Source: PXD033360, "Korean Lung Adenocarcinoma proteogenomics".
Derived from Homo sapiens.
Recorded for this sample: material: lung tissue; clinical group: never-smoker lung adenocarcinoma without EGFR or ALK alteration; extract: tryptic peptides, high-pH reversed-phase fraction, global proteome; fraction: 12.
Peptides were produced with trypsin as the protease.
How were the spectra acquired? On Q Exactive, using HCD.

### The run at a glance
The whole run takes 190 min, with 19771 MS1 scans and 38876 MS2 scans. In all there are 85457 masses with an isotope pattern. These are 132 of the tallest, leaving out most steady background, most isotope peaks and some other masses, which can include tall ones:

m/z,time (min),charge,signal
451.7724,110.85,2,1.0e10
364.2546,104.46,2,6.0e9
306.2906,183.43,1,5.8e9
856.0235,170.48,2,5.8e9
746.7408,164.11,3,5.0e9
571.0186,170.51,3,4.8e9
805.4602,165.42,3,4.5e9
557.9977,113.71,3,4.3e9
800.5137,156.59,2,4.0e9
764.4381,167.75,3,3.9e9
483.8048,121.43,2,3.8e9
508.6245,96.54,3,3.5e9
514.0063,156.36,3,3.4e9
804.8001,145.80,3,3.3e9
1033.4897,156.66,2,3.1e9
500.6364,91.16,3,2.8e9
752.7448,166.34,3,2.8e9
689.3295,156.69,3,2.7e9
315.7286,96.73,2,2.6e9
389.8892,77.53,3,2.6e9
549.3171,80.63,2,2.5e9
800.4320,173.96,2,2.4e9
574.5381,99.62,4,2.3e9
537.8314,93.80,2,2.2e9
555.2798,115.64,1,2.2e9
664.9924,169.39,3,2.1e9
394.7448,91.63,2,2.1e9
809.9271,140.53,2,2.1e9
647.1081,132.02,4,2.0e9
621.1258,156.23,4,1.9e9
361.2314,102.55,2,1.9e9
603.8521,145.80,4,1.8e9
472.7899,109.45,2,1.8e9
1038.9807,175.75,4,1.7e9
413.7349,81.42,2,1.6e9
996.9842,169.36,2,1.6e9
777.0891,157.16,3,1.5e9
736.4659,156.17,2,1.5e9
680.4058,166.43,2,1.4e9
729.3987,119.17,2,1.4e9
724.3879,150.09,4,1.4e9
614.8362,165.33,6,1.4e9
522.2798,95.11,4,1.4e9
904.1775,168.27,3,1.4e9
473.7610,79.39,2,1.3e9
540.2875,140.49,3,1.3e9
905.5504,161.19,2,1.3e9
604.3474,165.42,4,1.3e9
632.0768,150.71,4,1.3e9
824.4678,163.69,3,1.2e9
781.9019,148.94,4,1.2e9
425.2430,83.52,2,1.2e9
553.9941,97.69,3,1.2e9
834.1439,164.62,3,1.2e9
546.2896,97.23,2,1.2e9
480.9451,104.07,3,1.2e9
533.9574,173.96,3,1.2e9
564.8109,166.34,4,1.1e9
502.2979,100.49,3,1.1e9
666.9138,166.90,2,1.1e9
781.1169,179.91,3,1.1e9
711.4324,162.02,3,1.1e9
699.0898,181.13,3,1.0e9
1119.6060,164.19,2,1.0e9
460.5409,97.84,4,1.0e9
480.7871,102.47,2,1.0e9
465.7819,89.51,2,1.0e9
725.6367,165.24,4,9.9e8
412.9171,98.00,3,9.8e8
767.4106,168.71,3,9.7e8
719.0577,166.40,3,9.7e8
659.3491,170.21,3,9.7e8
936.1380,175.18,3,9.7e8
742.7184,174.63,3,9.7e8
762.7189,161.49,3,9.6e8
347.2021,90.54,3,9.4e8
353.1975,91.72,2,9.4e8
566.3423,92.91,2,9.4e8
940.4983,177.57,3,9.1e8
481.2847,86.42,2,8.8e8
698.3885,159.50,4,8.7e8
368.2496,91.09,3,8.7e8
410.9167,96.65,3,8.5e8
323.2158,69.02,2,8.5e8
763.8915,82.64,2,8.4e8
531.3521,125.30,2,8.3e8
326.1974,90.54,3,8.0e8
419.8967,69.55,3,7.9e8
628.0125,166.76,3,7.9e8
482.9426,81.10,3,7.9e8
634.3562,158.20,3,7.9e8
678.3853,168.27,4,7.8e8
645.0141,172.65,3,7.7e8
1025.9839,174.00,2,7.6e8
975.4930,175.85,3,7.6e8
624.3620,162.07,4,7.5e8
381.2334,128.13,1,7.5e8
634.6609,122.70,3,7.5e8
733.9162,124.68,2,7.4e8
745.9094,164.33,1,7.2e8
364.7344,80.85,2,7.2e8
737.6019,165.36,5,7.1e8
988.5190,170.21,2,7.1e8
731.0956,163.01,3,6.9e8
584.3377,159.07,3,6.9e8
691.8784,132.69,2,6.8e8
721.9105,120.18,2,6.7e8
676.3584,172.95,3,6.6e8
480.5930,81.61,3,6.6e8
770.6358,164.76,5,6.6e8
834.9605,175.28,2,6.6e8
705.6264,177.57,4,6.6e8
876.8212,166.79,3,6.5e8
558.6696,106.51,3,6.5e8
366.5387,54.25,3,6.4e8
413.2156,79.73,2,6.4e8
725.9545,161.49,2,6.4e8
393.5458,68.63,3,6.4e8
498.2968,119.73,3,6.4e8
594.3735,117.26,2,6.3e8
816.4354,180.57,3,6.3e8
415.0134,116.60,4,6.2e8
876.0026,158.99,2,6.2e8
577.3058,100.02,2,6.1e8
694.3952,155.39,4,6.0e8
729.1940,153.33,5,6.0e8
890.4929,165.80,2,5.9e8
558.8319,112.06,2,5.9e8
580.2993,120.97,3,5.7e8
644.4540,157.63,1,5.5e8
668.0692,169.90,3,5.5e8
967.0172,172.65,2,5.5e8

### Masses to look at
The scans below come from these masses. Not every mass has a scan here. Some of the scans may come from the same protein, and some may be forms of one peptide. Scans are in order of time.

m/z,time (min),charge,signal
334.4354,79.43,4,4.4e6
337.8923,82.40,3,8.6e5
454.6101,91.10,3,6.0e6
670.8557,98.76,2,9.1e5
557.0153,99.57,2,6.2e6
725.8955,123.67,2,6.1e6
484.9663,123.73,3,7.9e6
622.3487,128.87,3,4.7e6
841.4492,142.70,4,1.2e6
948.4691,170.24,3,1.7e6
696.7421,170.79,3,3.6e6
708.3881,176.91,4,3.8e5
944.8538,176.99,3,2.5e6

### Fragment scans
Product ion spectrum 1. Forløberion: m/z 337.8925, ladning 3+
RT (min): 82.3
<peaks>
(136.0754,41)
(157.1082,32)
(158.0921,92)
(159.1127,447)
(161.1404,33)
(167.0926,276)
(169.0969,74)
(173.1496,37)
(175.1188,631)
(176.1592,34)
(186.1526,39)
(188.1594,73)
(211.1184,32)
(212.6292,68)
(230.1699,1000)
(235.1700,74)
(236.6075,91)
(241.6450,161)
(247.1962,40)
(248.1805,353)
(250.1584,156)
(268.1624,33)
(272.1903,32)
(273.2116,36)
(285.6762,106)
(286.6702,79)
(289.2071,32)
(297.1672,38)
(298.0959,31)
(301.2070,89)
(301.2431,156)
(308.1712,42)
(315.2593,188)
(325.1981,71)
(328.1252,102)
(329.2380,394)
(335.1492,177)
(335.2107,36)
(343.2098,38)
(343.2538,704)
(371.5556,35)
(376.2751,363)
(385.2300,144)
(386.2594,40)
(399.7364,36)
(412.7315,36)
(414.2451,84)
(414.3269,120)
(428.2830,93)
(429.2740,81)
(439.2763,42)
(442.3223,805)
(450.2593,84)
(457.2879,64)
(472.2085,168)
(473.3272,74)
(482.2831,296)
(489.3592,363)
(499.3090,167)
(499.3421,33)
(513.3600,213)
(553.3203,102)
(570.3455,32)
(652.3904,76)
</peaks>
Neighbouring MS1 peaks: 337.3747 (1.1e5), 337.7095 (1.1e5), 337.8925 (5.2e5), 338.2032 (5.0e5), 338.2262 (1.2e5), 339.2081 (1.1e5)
Suggested sequence: [TMT6plex]-LVAPARR, strong, 95%
Source protein: DNA polymerase delta catalytic subunit (POLD1, P28340)
Annotation: 230.17: tag ion, 442.32: b2, 343.25: b1, 175.12: y1, 482.28: y4-17, 513.36: b3, 315.26: a1, 499.31: y4, 241.65: y4-17^2+, 250.16: y4^2+, 385.23: y3-17, 414.33: a2, 285.68: y5^2+, 553.32: y5-17, 158.09: y1-17, 652.39: y6-17, 169.10: AP internal, 325.20: PAR internal, 335.21: y6^2+, 570.35: y5, 157.11: y1-18

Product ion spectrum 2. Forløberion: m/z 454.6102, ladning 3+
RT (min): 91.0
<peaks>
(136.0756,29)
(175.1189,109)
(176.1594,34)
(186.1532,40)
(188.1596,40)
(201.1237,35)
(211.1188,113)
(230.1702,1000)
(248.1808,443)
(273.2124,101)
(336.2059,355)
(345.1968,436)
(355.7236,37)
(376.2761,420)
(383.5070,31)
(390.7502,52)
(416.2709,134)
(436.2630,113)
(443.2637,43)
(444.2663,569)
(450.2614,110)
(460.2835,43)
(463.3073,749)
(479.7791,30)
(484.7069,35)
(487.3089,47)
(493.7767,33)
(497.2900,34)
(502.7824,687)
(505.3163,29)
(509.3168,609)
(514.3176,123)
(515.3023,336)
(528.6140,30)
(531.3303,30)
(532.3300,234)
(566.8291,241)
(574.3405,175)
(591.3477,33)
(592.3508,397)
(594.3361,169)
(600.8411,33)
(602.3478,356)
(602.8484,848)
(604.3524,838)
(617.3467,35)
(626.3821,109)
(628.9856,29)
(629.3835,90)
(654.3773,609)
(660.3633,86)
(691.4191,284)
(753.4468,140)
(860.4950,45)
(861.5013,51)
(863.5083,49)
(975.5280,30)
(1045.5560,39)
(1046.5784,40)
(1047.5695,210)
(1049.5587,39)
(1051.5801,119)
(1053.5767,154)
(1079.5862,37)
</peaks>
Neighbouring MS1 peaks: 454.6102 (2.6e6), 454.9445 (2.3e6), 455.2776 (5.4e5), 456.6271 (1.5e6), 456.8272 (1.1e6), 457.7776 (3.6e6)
Suggested sequence: [TMT6plex]-DVARVESK[TMT6plex], very strong, 99%
Source protein: Phosphoenolpyruvate carboxykinase [GTP], mitochondrial (PCK2, Q16822)
Annotation: 230.17: tag ion, 463.31: y2, 509.32: y7^2+, 654.38: b4-17, 444.27: b2, 345.20: b1, 376.28: y1, 592.35: y3, 336.21: b4^2+, 515.30: b3, 691.42: y4, 574.34: y3-18, 753.45: b5-17, 416.27: a2, 450.26: b6^2+, 487.31: a3, 497.29: b3-18, 493.78: b7^2+

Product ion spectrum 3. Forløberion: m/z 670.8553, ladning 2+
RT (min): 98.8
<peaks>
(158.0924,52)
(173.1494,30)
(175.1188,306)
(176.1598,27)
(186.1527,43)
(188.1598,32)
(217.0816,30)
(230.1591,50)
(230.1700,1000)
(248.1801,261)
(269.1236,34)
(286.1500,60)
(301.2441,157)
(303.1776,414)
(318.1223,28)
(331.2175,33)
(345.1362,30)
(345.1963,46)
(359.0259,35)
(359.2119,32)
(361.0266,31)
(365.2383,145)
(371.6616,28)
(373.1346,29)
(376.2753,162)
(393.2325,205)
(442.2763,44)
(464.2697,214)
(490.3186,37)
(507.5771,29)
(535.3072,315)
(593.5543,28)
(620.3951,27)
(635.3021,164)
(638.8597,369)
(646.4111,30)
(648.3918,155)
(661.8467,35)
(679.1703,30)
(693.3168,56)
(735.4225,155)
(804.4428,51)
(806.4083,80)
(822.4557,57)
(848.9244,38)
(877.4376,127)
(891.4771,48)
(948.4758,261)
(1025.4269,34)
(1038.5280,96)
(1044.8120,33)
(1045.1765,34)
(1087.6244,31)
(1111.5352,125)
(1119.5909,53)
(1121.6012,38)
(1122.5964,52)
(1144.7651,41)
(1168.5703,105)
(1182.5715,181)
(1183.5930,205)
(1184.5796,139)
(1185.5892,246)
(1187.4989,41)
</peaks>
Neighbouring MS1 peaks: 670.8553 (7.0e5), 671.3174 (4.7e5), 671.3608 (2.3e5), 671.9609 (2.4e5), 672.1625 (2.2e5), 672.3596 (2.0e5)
Suggested sequence: [TMT6plex]-YAAISSSEQR, very strong, 99%
Source protein: RNA polymerase II elongation factor ELL (ELL, P55199)
Annotation: 230.17: tag ion, 303.18: y2, 535.31: b3, 175.12: y1, 948.48: y9, 464.27: b2, 393.23: b1, 735.42: b5, 648.39: b4, 365.24: a1, 877.44: y8, 1038.53: b8, 286.15: y2-17, 822.46: b6, 693.32: y6, 158.09: y1-17, 804.44: b6-18, 891.48: b7-18, 661.85: precursor-18^2+, 620.40: a4

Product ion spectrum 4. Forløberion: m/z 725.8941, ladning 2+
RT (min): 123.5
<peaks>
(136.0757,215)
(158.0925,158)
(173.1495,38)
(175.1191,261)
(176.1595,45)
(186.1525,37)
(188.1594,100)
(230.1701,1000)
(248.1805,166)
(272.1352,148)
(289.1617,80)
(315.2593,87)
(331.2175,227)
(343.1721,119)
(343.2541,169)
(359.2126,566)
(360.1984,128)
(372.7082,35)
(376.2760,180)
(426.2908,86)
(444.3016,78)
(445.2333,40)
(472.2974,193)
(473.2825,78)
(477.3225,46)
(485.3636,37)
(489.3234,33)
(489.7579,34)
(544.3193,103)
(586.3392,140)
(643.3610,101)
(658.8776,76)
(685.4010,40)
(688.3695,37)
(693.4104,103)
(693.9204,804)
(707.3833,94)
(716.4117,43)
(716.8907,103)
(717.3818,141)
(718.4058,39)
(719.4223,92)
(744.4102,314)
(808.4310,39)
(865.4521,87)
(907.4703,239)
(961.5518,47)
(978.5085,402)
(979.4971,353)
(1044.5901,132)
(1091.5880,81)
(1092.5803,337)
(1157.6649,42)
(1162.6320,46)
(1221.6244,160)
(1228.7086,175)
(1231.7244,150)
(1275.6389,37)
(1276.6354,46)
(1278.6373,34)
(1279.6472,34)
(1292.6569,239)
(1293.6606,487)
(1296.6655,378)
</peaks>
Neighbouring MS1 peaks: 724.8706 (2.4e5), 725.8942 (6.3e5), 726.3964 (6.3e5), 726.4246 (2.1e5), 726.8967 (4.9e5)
Suggested sequence: [TMT6plex]-ELNGTYAIAGGR, very strong, 99%
Source protein: Tyrosine-protein kinase SYK (SYK, P43405)
Annotation: 230.17: tag ion, 359.21: b1, 978.51: b7, 979.50: y10, 1092.58: y11, 744.41: b5, 175.12: y1, 907.47: b6, 331.22: a1, 136.08: immonium Y, 472.30: b2, 158.09: y1-17, 272.14: y3-17, 717.38: precursor-17^2+, 586.34: b3, 360.20: y4, 343.17: y4-17, 716.89: precursor-18^2+, 544.32: y6, 643.36: b4, 707.38: y7, 865.45: y9, 1091.59: b8, 289.16: y3, 473.28: y5, 444.30: a2, 1162.63: b9, 716.41: a5, 808.43: y8

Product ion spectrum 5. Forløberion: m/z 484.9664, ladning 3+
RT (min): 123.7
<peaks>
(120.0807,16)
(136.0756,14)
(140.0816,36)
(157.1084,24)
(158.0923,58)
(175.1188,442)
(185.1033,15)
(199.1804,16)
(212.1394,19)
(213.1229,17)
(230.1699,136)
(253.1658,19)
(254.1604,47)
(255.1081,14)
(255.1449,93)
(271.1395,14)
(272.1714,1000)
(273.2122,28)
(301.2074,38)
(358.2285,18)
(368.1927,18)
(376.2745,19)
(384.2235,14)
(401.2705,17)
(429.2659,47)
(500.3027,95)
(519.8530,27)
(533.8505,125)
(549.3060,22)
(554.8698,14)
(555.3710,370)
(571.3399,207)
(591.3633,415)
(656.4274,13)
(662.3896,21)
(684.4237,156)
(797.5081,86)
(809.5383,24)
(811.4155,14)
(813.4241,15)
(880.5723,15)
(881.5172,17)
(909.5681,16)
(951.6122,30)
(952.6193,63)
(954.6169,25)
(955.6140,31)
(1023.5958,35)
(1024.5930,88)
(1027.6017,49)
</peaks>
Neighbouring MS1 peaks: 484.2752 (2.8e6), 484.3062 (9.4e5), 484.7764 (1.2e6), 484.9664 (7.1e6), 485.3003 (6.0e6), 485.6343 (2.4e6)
Suggested sequence: [TMT6plex]-AGAAAILIRDPR, very strong, 99%
Source protein: Iron-sulfur cluster assembly factor IBA57, mitochondrial (IBA57, Q5T440)
Annotation: 272.17: y2, 175.12: y1, 591.36: b10^2+, 571.34: b5, 684.42: b6, 230.17: tag ion, 533.85: b9^2+, 500.30: b4, 255.14: y2-17, 797.51: b7, 158.09: y1-17, 254.16: y2-18, 429.27: b3, 301.21: b1, 273.21: a1, 157.11: y1-18, 358.23: b2, 401.27: a3, 271.14: GAAA internal, 656.43: a6

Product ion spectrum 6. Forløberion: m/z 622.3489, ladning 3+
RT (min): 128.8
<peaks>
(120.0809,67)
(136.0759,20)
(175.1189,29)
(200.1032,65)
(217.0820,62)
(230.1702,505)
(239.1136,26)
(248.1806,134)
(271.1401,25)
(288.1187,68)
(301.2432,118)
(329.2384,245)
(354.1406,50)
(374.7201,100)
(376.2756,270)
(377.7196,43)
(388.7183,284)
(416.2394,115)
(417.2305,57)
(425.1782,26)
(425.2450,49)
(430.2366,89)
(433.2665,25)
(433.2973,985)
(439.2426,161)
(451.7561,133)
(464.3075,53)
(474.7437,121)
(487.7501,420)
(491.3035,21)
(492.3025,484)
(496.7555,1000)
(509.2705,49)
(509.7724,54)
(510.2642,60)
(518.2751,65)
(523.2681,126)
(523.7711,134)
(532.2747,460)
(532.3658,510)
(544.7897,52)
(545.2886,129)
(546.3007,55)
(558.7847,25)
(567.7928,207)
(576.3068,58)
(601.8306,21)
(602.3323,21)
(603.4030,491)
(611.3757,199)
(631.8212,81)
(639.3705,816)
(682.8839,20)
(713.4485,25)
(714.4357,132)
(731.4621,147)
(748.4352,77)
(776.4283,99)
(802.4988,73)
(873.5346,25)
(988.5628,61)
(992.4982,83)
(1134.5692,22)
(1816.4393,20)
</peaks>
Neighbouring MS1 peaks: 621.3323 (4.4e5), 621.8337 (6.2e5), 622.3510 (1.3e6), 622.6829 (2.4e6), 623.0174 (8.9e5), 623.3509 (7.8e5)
Suggested sequence: [TMT6plex]-VYFHTDAAQAVGK[TMT6plex], very strong, 99%
Source protein: Cysteine desulfurase (NFS1, Q9Y697)
Annotation: 496.76: b6^2+, 433.30: y2, 639.37: b3, 532.37: y3, 230.17: tag ion, 603.40: y4, 492.30: b2, 532.27: b7^2+, 487.75: b6-18^2+, 388.72: b4^2+, 376.28: y1, 329.24: b1, 567.79: b8^2+, 611.38: a3, 439.24: b5^2+, 731.46: y5, 523.77: b7-18^2+ isotope, 714.44: y5-17, 523.27: b7-18^2+, 301.24: a1, 776.43: b4, 430.24: b5-18^2+, 992.50: b6, 631.82: b9^2+, 748.44: a4, 802.50: y6, 288.12: TDA internal, 120.08: immonium F, 200.10: AQ internal, 217.08: TD internal, 988.56: y8, 464.31: a2, 354.14: HTD internal, 239.11: HT internal, 425.18: HTDA internal, 873.53: y7, 271.14: AAQ internal, 558.78: b8-18^2+, 1134.57: b8, 136.08: immonium Y

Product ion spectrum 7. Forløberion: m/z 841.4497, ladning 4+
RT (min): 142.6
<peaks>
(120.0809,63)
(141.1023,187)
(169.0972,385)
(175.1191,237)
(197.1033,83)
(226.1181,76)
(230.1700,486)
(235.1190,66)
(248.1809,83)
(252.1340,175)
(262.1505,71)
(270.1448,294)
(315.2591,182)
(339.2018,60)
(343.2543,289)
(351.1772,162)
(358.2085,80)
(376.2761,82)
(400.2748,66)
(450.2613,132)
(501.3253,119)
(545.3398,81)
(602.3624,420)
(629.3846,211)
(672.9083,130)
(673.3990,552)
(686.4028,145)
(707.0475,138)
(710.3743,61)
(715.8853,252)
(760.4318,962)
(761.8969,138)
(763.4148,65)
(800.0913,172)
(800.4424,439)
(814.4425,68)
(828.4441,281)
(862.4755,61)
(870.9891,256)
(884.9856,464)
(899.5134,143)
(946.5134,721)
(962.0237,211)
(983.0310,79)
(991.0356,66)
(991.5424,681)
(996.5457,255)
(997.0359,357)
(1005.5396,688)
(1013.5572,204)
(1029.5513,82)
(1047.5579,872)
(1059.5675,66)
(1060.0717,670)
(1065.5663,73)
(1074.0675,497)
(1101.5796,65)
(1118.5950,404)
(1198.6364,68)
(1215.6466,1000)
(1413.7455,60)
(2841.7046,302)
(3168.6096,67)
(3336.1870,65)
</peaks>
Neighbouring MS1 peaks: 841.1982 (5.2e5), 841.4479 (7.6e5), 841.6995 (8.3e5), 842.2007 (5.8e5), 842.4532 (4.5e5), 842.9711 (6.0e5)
Suggested sequence: [TMT6plex]-IGTQGNVNFGGRPQLPGSHPATWSAGGIISR isolated at M+1, very strong, 99%
Source protein: Tyrosine-protein kinase SYK (SYK, P43405)
Annotation: 1215.65: y12, 760.43: y8, 1047.56: y10, 946.51: y9, 1005.54: b18^2+, 673.40: y7, 1074.07: b19^2+, 230.17: tag ion, 884.99: b15^2+, 800.44: b6, 602.36: y6, 1118.60: y11, 169.10: PA internal, 270.14: PAT internal, 343.25: b1, 828.44: b14^2+, 715.89: b12^2+, 175.12: y1, 629.38: b4, 962.02: b17^2+, 1013.56: b8, 141.10: PA-28 internal, 315.26: a1, 252.13: PAT-18 internal, 686.40: b5, 899.51: b7, 501.33: b3, 1029.55: y10-18, 545.34: y5, 358.21: y3-17, 226.12: PQ internal, 262.15: y2, 400.27: b2, 235.12: HP internal, 1101.58: y22^2+, 120.08: immonium F, 1413.75: b12-17, 339.20: PQL internal

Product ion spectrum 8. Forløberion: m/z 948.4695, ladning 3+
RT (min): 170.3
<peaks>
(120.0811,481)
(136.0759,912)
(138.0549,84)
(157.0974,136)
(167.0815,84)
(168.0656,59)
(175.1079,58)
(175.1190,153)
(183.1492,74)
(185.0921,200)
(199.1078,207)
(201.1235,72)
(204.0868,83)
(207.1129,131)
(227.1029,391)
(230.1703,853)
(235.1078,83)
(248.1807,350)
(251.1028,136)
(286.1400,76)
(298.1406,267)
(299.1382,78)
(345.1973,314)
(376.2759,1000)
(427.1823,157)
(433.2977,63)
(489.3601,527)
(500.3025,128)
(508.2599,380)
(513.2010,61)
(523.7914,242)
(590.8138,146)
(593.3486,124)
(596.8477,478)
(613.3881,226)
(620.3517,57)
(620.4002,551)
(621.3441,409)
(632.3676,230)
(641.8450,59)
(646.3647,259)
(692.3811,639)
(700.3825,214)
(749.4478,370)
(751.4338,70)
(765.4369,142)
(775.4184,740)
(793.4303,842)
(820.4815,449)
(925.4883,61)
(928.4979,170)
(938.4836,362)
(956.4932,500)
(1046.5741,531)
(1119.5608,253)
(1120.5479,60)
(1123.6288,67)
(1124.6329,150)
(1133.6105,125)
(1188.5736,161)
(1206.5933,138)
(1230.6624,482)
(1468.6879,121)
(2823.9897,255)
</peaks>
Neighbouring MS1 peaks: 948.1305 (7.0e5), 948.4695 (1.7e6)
Suggested sequence: [TMT6plex]-DYLATYYSFDGSPSPEAEMLK[TMT6plex] isolated at M+1, very strong, 99%
Source protein: Indolethylamine N-methyltransferase (INMT, O95050)
Annotation: 376.28: y1, 136.08: immonium Y, 230.17: tag ion, 793.43: b5, 775.42: b5-18, 692.38: b4, 620.40: y3, 1046.57: y7, 489.36: y2, 956.49: b6, 1230.66: y9, 120.08: immonium F, 820.48: y5, 621.34: b3, 227.10: PE internal, 508.26: b2, 749.45: y4, 938.48: b6-18, 345.20: b1, 298.14: PEA internal, 1119.56: b7, 523.79: y7^2+, 199.11: PE-28 internal, 185.09: SP internal, 928.50: a6, 1188.57: b8-18, 427.18: PEAE internal, 765.44: a5, 1206.59: b8, 251.10: YS internal, 157.10: SP-28 internal, 207.11: SF-28 internal, 1133.61: y8, 593.35: a3, 1468.69: b10, 167.08: SP-18 internal, 235.11: SF internal, 513.20: YSFD internal

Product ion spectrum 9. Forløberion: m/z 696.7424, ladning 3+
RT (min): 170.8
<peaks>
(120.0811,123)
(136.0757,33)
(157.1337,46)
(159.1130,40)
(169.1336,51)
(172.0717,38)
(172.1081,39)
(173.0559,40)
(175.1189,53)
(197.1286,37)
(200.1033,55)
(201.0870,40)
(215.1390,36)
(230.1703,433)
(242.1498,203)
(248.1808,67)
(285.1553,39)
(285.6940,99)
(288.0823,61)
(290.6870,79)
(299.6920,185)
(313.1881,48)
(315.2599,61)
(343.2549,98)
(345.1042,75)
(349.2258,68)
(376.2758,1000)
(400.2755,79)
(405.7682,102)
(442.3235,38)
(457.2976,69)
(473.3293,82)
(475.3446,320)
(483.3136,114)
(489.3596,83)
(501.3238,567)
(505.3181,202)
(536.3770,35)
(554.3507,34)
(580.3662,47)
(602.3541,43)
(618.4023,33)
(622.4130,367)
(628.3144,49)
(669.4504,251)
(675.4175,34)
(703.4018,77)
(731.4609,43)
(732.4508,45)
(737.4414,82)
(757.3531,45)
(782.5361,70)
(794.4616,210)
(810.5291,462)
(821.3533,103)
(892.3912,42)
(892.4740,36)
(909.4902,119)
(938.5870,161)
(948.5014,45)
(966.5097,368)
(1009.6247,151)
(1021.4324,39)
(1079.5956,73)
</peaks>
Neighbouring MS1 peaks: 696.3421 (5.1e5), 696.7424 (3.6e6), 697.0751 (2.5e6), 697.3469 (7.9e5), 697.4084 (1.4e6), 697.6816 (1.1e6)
Suggested sequence: [TMT6plex]-LGTPVLQALGDGDFVK[TMT6plex], very strong, 99%
Source protein: Phosphoenolpyruvate carboxykinase [GTP], mitochondrial (PCK2, Q16822)
Annotation: 376.28: y1, 501.32: b3, 810.53: b6, 230.17: tag ion, 966.51: y7, 622.41: y3, 475.34: y2, 794.46: y5, 242.15: LQ internal, 938.59: b7, 1009.62: b8, 120.08: immonium F, 909.49: y6, 483.31: b3-18, 343.25: b1, 737.44: y4, 473.33: a3, 400.28: b2, 345.10: GDGD internal, 1079.60: y8, 782.54: a6, 315.26: a1, 288.08: DGD internal, 200.10: QA internal, 169.13: PV-28 internal, 313.19: LQA internal, 580.37: b4-18, 948.50: y7-18, 173.06: GD internal, 172.11: QA-28 internal, 197.13: PV internal

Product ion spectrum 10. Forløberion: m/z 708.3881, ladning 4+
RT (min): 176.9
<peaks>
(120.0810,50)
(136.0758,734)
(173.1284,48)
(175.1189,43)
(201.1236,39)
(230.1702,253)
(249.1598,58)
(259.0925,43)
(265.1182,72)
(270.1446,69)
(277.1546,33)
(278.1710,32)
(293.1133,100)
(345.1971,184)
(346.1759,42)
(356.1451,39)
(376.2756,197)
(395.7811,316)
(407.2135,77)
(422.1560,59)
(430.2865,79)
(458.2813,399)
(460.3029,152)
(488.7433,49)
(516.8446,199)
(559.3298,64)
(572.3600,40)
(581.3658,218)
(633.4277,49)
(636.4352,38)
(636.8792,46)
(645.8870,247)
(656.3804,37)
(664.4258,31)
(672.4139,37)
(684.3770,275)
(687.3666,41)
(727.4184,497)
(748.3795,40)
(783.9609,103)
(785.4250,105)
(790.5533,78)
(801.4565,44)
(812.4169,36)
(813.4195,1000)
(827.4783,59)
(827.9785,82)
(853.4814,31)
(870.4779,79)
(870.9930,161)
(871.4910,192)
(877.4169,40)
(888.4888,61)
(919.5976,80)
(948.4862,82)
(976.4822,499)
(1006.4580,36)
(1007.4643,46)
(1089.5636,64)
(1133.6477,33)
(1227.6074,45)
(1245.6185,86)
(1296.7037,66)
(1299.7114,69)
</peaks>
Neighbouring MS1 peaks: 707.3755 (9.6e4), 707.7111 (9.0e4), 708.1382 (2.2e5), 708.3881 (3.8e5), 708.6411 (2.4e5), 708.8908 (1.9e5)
Suggested sequence: [TMT6plex]-DLPEEYLSSIYEEIEGK[TMT6plex]K[TMT6plex] isolated at M+1, very strong, 99%
Source protein: Brefeldin A-inhibited guanine nucleotide-exchange protein 2 (ARFGEF2, Q9Y6D5)
Annotation: 813.42: b5, 136.08: immonium Y, 976.48: b6, 727.42: y8^2+, 458.28: b2, 395.78: y3^2+, 684.38: b4, 230.17: tag ion, 645.89: y7^2+, 581.37: y6^2+, 516.84: y5^2+, 376.28: y1, 871.49: y11^2+ isotope, 345.20: b1, 870.99: y11^2+, 460.30: y4^2+, 785.43: a5, 783.96: y9^2+, 293.11: EY internal, 1245.62: b9-18, 948.49: a6, 827.98: y10^2+ isotope, 919.60: y4, 430.29: a2, 790.55: y3, 265.12: EY-28 internal, 1089.56: b7, 422.16: EEY internal, 827.48: y10^2+, 249.16: YL-28 internal, 173.13: LS-28 internal, 636.88: y7-18^2+, 259.09: EE internal, 572.36: y6-18^2+, 356.15: PEE internal, 201.12: LS internal, 656.38: a4, 277.15: YL internal

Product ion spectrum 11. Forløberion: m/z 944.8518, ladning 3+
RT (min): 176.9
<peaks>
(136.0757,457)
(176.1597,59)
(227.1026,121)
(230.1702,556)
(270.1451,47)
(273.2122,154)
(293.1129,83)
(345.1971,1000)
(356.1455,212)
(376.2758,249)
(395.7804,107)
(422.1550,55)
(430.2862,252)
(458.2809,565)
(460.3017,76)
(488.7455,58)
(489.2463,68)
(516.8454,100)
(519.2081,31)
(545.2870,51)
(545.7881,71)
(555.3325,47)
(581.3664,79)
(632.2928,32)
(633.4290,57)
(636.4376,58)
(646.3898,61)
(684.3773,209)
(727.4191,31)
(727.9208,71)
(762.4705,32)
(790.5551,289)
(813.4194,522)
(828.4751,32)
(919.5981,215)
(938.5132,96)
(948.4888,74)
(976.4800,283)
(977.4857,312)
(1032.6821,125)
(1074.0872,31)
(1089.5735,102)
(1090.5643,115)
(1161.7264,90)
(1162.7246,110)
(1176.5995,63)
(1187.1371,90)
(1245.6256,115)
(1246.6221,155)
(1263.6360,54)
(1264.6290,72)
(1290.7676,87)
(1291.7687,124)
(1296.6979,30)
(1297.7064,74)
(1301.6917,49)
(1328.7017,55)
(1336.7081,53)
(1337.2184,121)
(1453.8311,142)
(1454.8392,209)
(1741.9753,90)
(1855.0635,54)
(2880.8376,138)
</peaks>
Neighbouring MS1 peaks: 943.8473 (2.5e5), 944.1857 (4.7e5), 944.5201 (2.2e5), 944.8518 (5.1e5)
Suggested sequence: [TMT6plex]-DLPEEYLSSIYEEIEGK[TMT6plex]K[TMT6plex] isolated at M+3, very strong, 99%
Source protein: Brefeldin A-inhibited guanine nucleotide-exchange protein 2 (ARFGEF2, Q9Y6D5)
Annotation: 345.20: b1, 458.28: b2, 230.17: tag ion, 813.42: b5, 136.08: immonium Y, 977.49: b6 isotope, 790.56: y3, 976.48: b6, 430.29: a2, 376.28: y1, 919.60: y4, 356.15: PEE internal, 1454.84: y8 isotope, 684.38: b4, 1246.62: b9-18 isotope, 1453.83: y8, 1032.68: y5, 1291.77: y7 isotope, 227.10: PE internal, 1245.63: b9-18, 1162.72: y6 isotope, 395.78: y3^2+, 1089.57: b7, 516.85: y5^2+, 1161.73: y6, 1290.77: y7, 293.11: EY internal, 581.37: y6^2+, 460.30: y4^2+, 948.49: a6, 1264.63: b9 isotope, 727.92: y8^2+ isotope, 1176.60: b8, 422.16: EEY internal, 1263.64: b9, 555.33: b3, 632.29: PEEYL internal, 519.21: PEEY internal, 727.42: y8^2+

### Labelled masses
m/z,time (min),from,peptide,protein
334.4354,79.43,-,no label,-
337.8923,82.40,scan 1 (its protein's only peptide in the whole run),[TMT6plex]-LVAPARR,POLD1 (rests on one peptide)
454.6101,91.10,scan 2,[TMT6plex]-DVARVESK[TMT6plex],PCK2
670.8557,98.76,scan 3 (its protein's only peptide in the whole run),[TMT6plex]-YAAISSSEQR,ELL (rests on one peptide)
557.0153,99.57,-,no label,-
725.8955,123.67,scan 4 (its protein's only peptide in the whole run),[TMT6plex]-ELNGTYAIAGGR,SYK (rests on one peptide)
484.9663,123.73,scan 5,[TMT6plex]-AGAAAILIRDPR,IBA57
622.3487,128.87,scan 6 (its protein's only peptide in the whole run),[TMT6plex]-VYFHTDAAQAVGK[TMT6plex],NFS1 (rests on one peptide)
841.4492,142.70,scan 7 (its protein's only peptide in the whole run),[TMT6plex]-IGTQGNVNFGGRPQLPGSHPATWSAGGIISR isolated at M+1,SYK (rests on one peptide)
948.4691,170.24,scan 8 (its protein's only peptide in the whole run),[TMT6plex]-DYLATYYSFDGSPSPEAEMLK[TMT6plex] isolated at M+1,INMT (rests on one peptide)
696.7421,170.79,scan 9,[TMT6plex]-LGTPVLQALGDGDFVK[TMT6plex],PCK2
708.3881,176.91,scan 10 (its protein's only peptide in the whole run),[TMT6plex]-DLPEEYLSSIYEEIEGK[TMT6plex]K[TMT6plex] isolated at M+1,ARFGEF2 (rests on one peptide)
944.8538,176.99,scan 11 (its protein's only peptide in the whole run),[TMT6plex]-DLPEEYLSSIYEEIEGK[TMT6plex]K[TMT6plex] isolated at M+3,ARFGEF2 (rests on one peptide)

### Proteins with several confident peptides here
- Scans 2 and 9: 2 peptides of Phosphoenolpyruvate carboxykinase [GTP], mitochondrial (PCK2, Q16822). These scans cover residues 101-108 and 194-209 of its 640 residues.
- Scans 4 and 7: 2 peptides of Tyrosine-protein kinase SYK (SYK, P43405). These scans cover residues 69-80 and 262-292 of its 635 residues.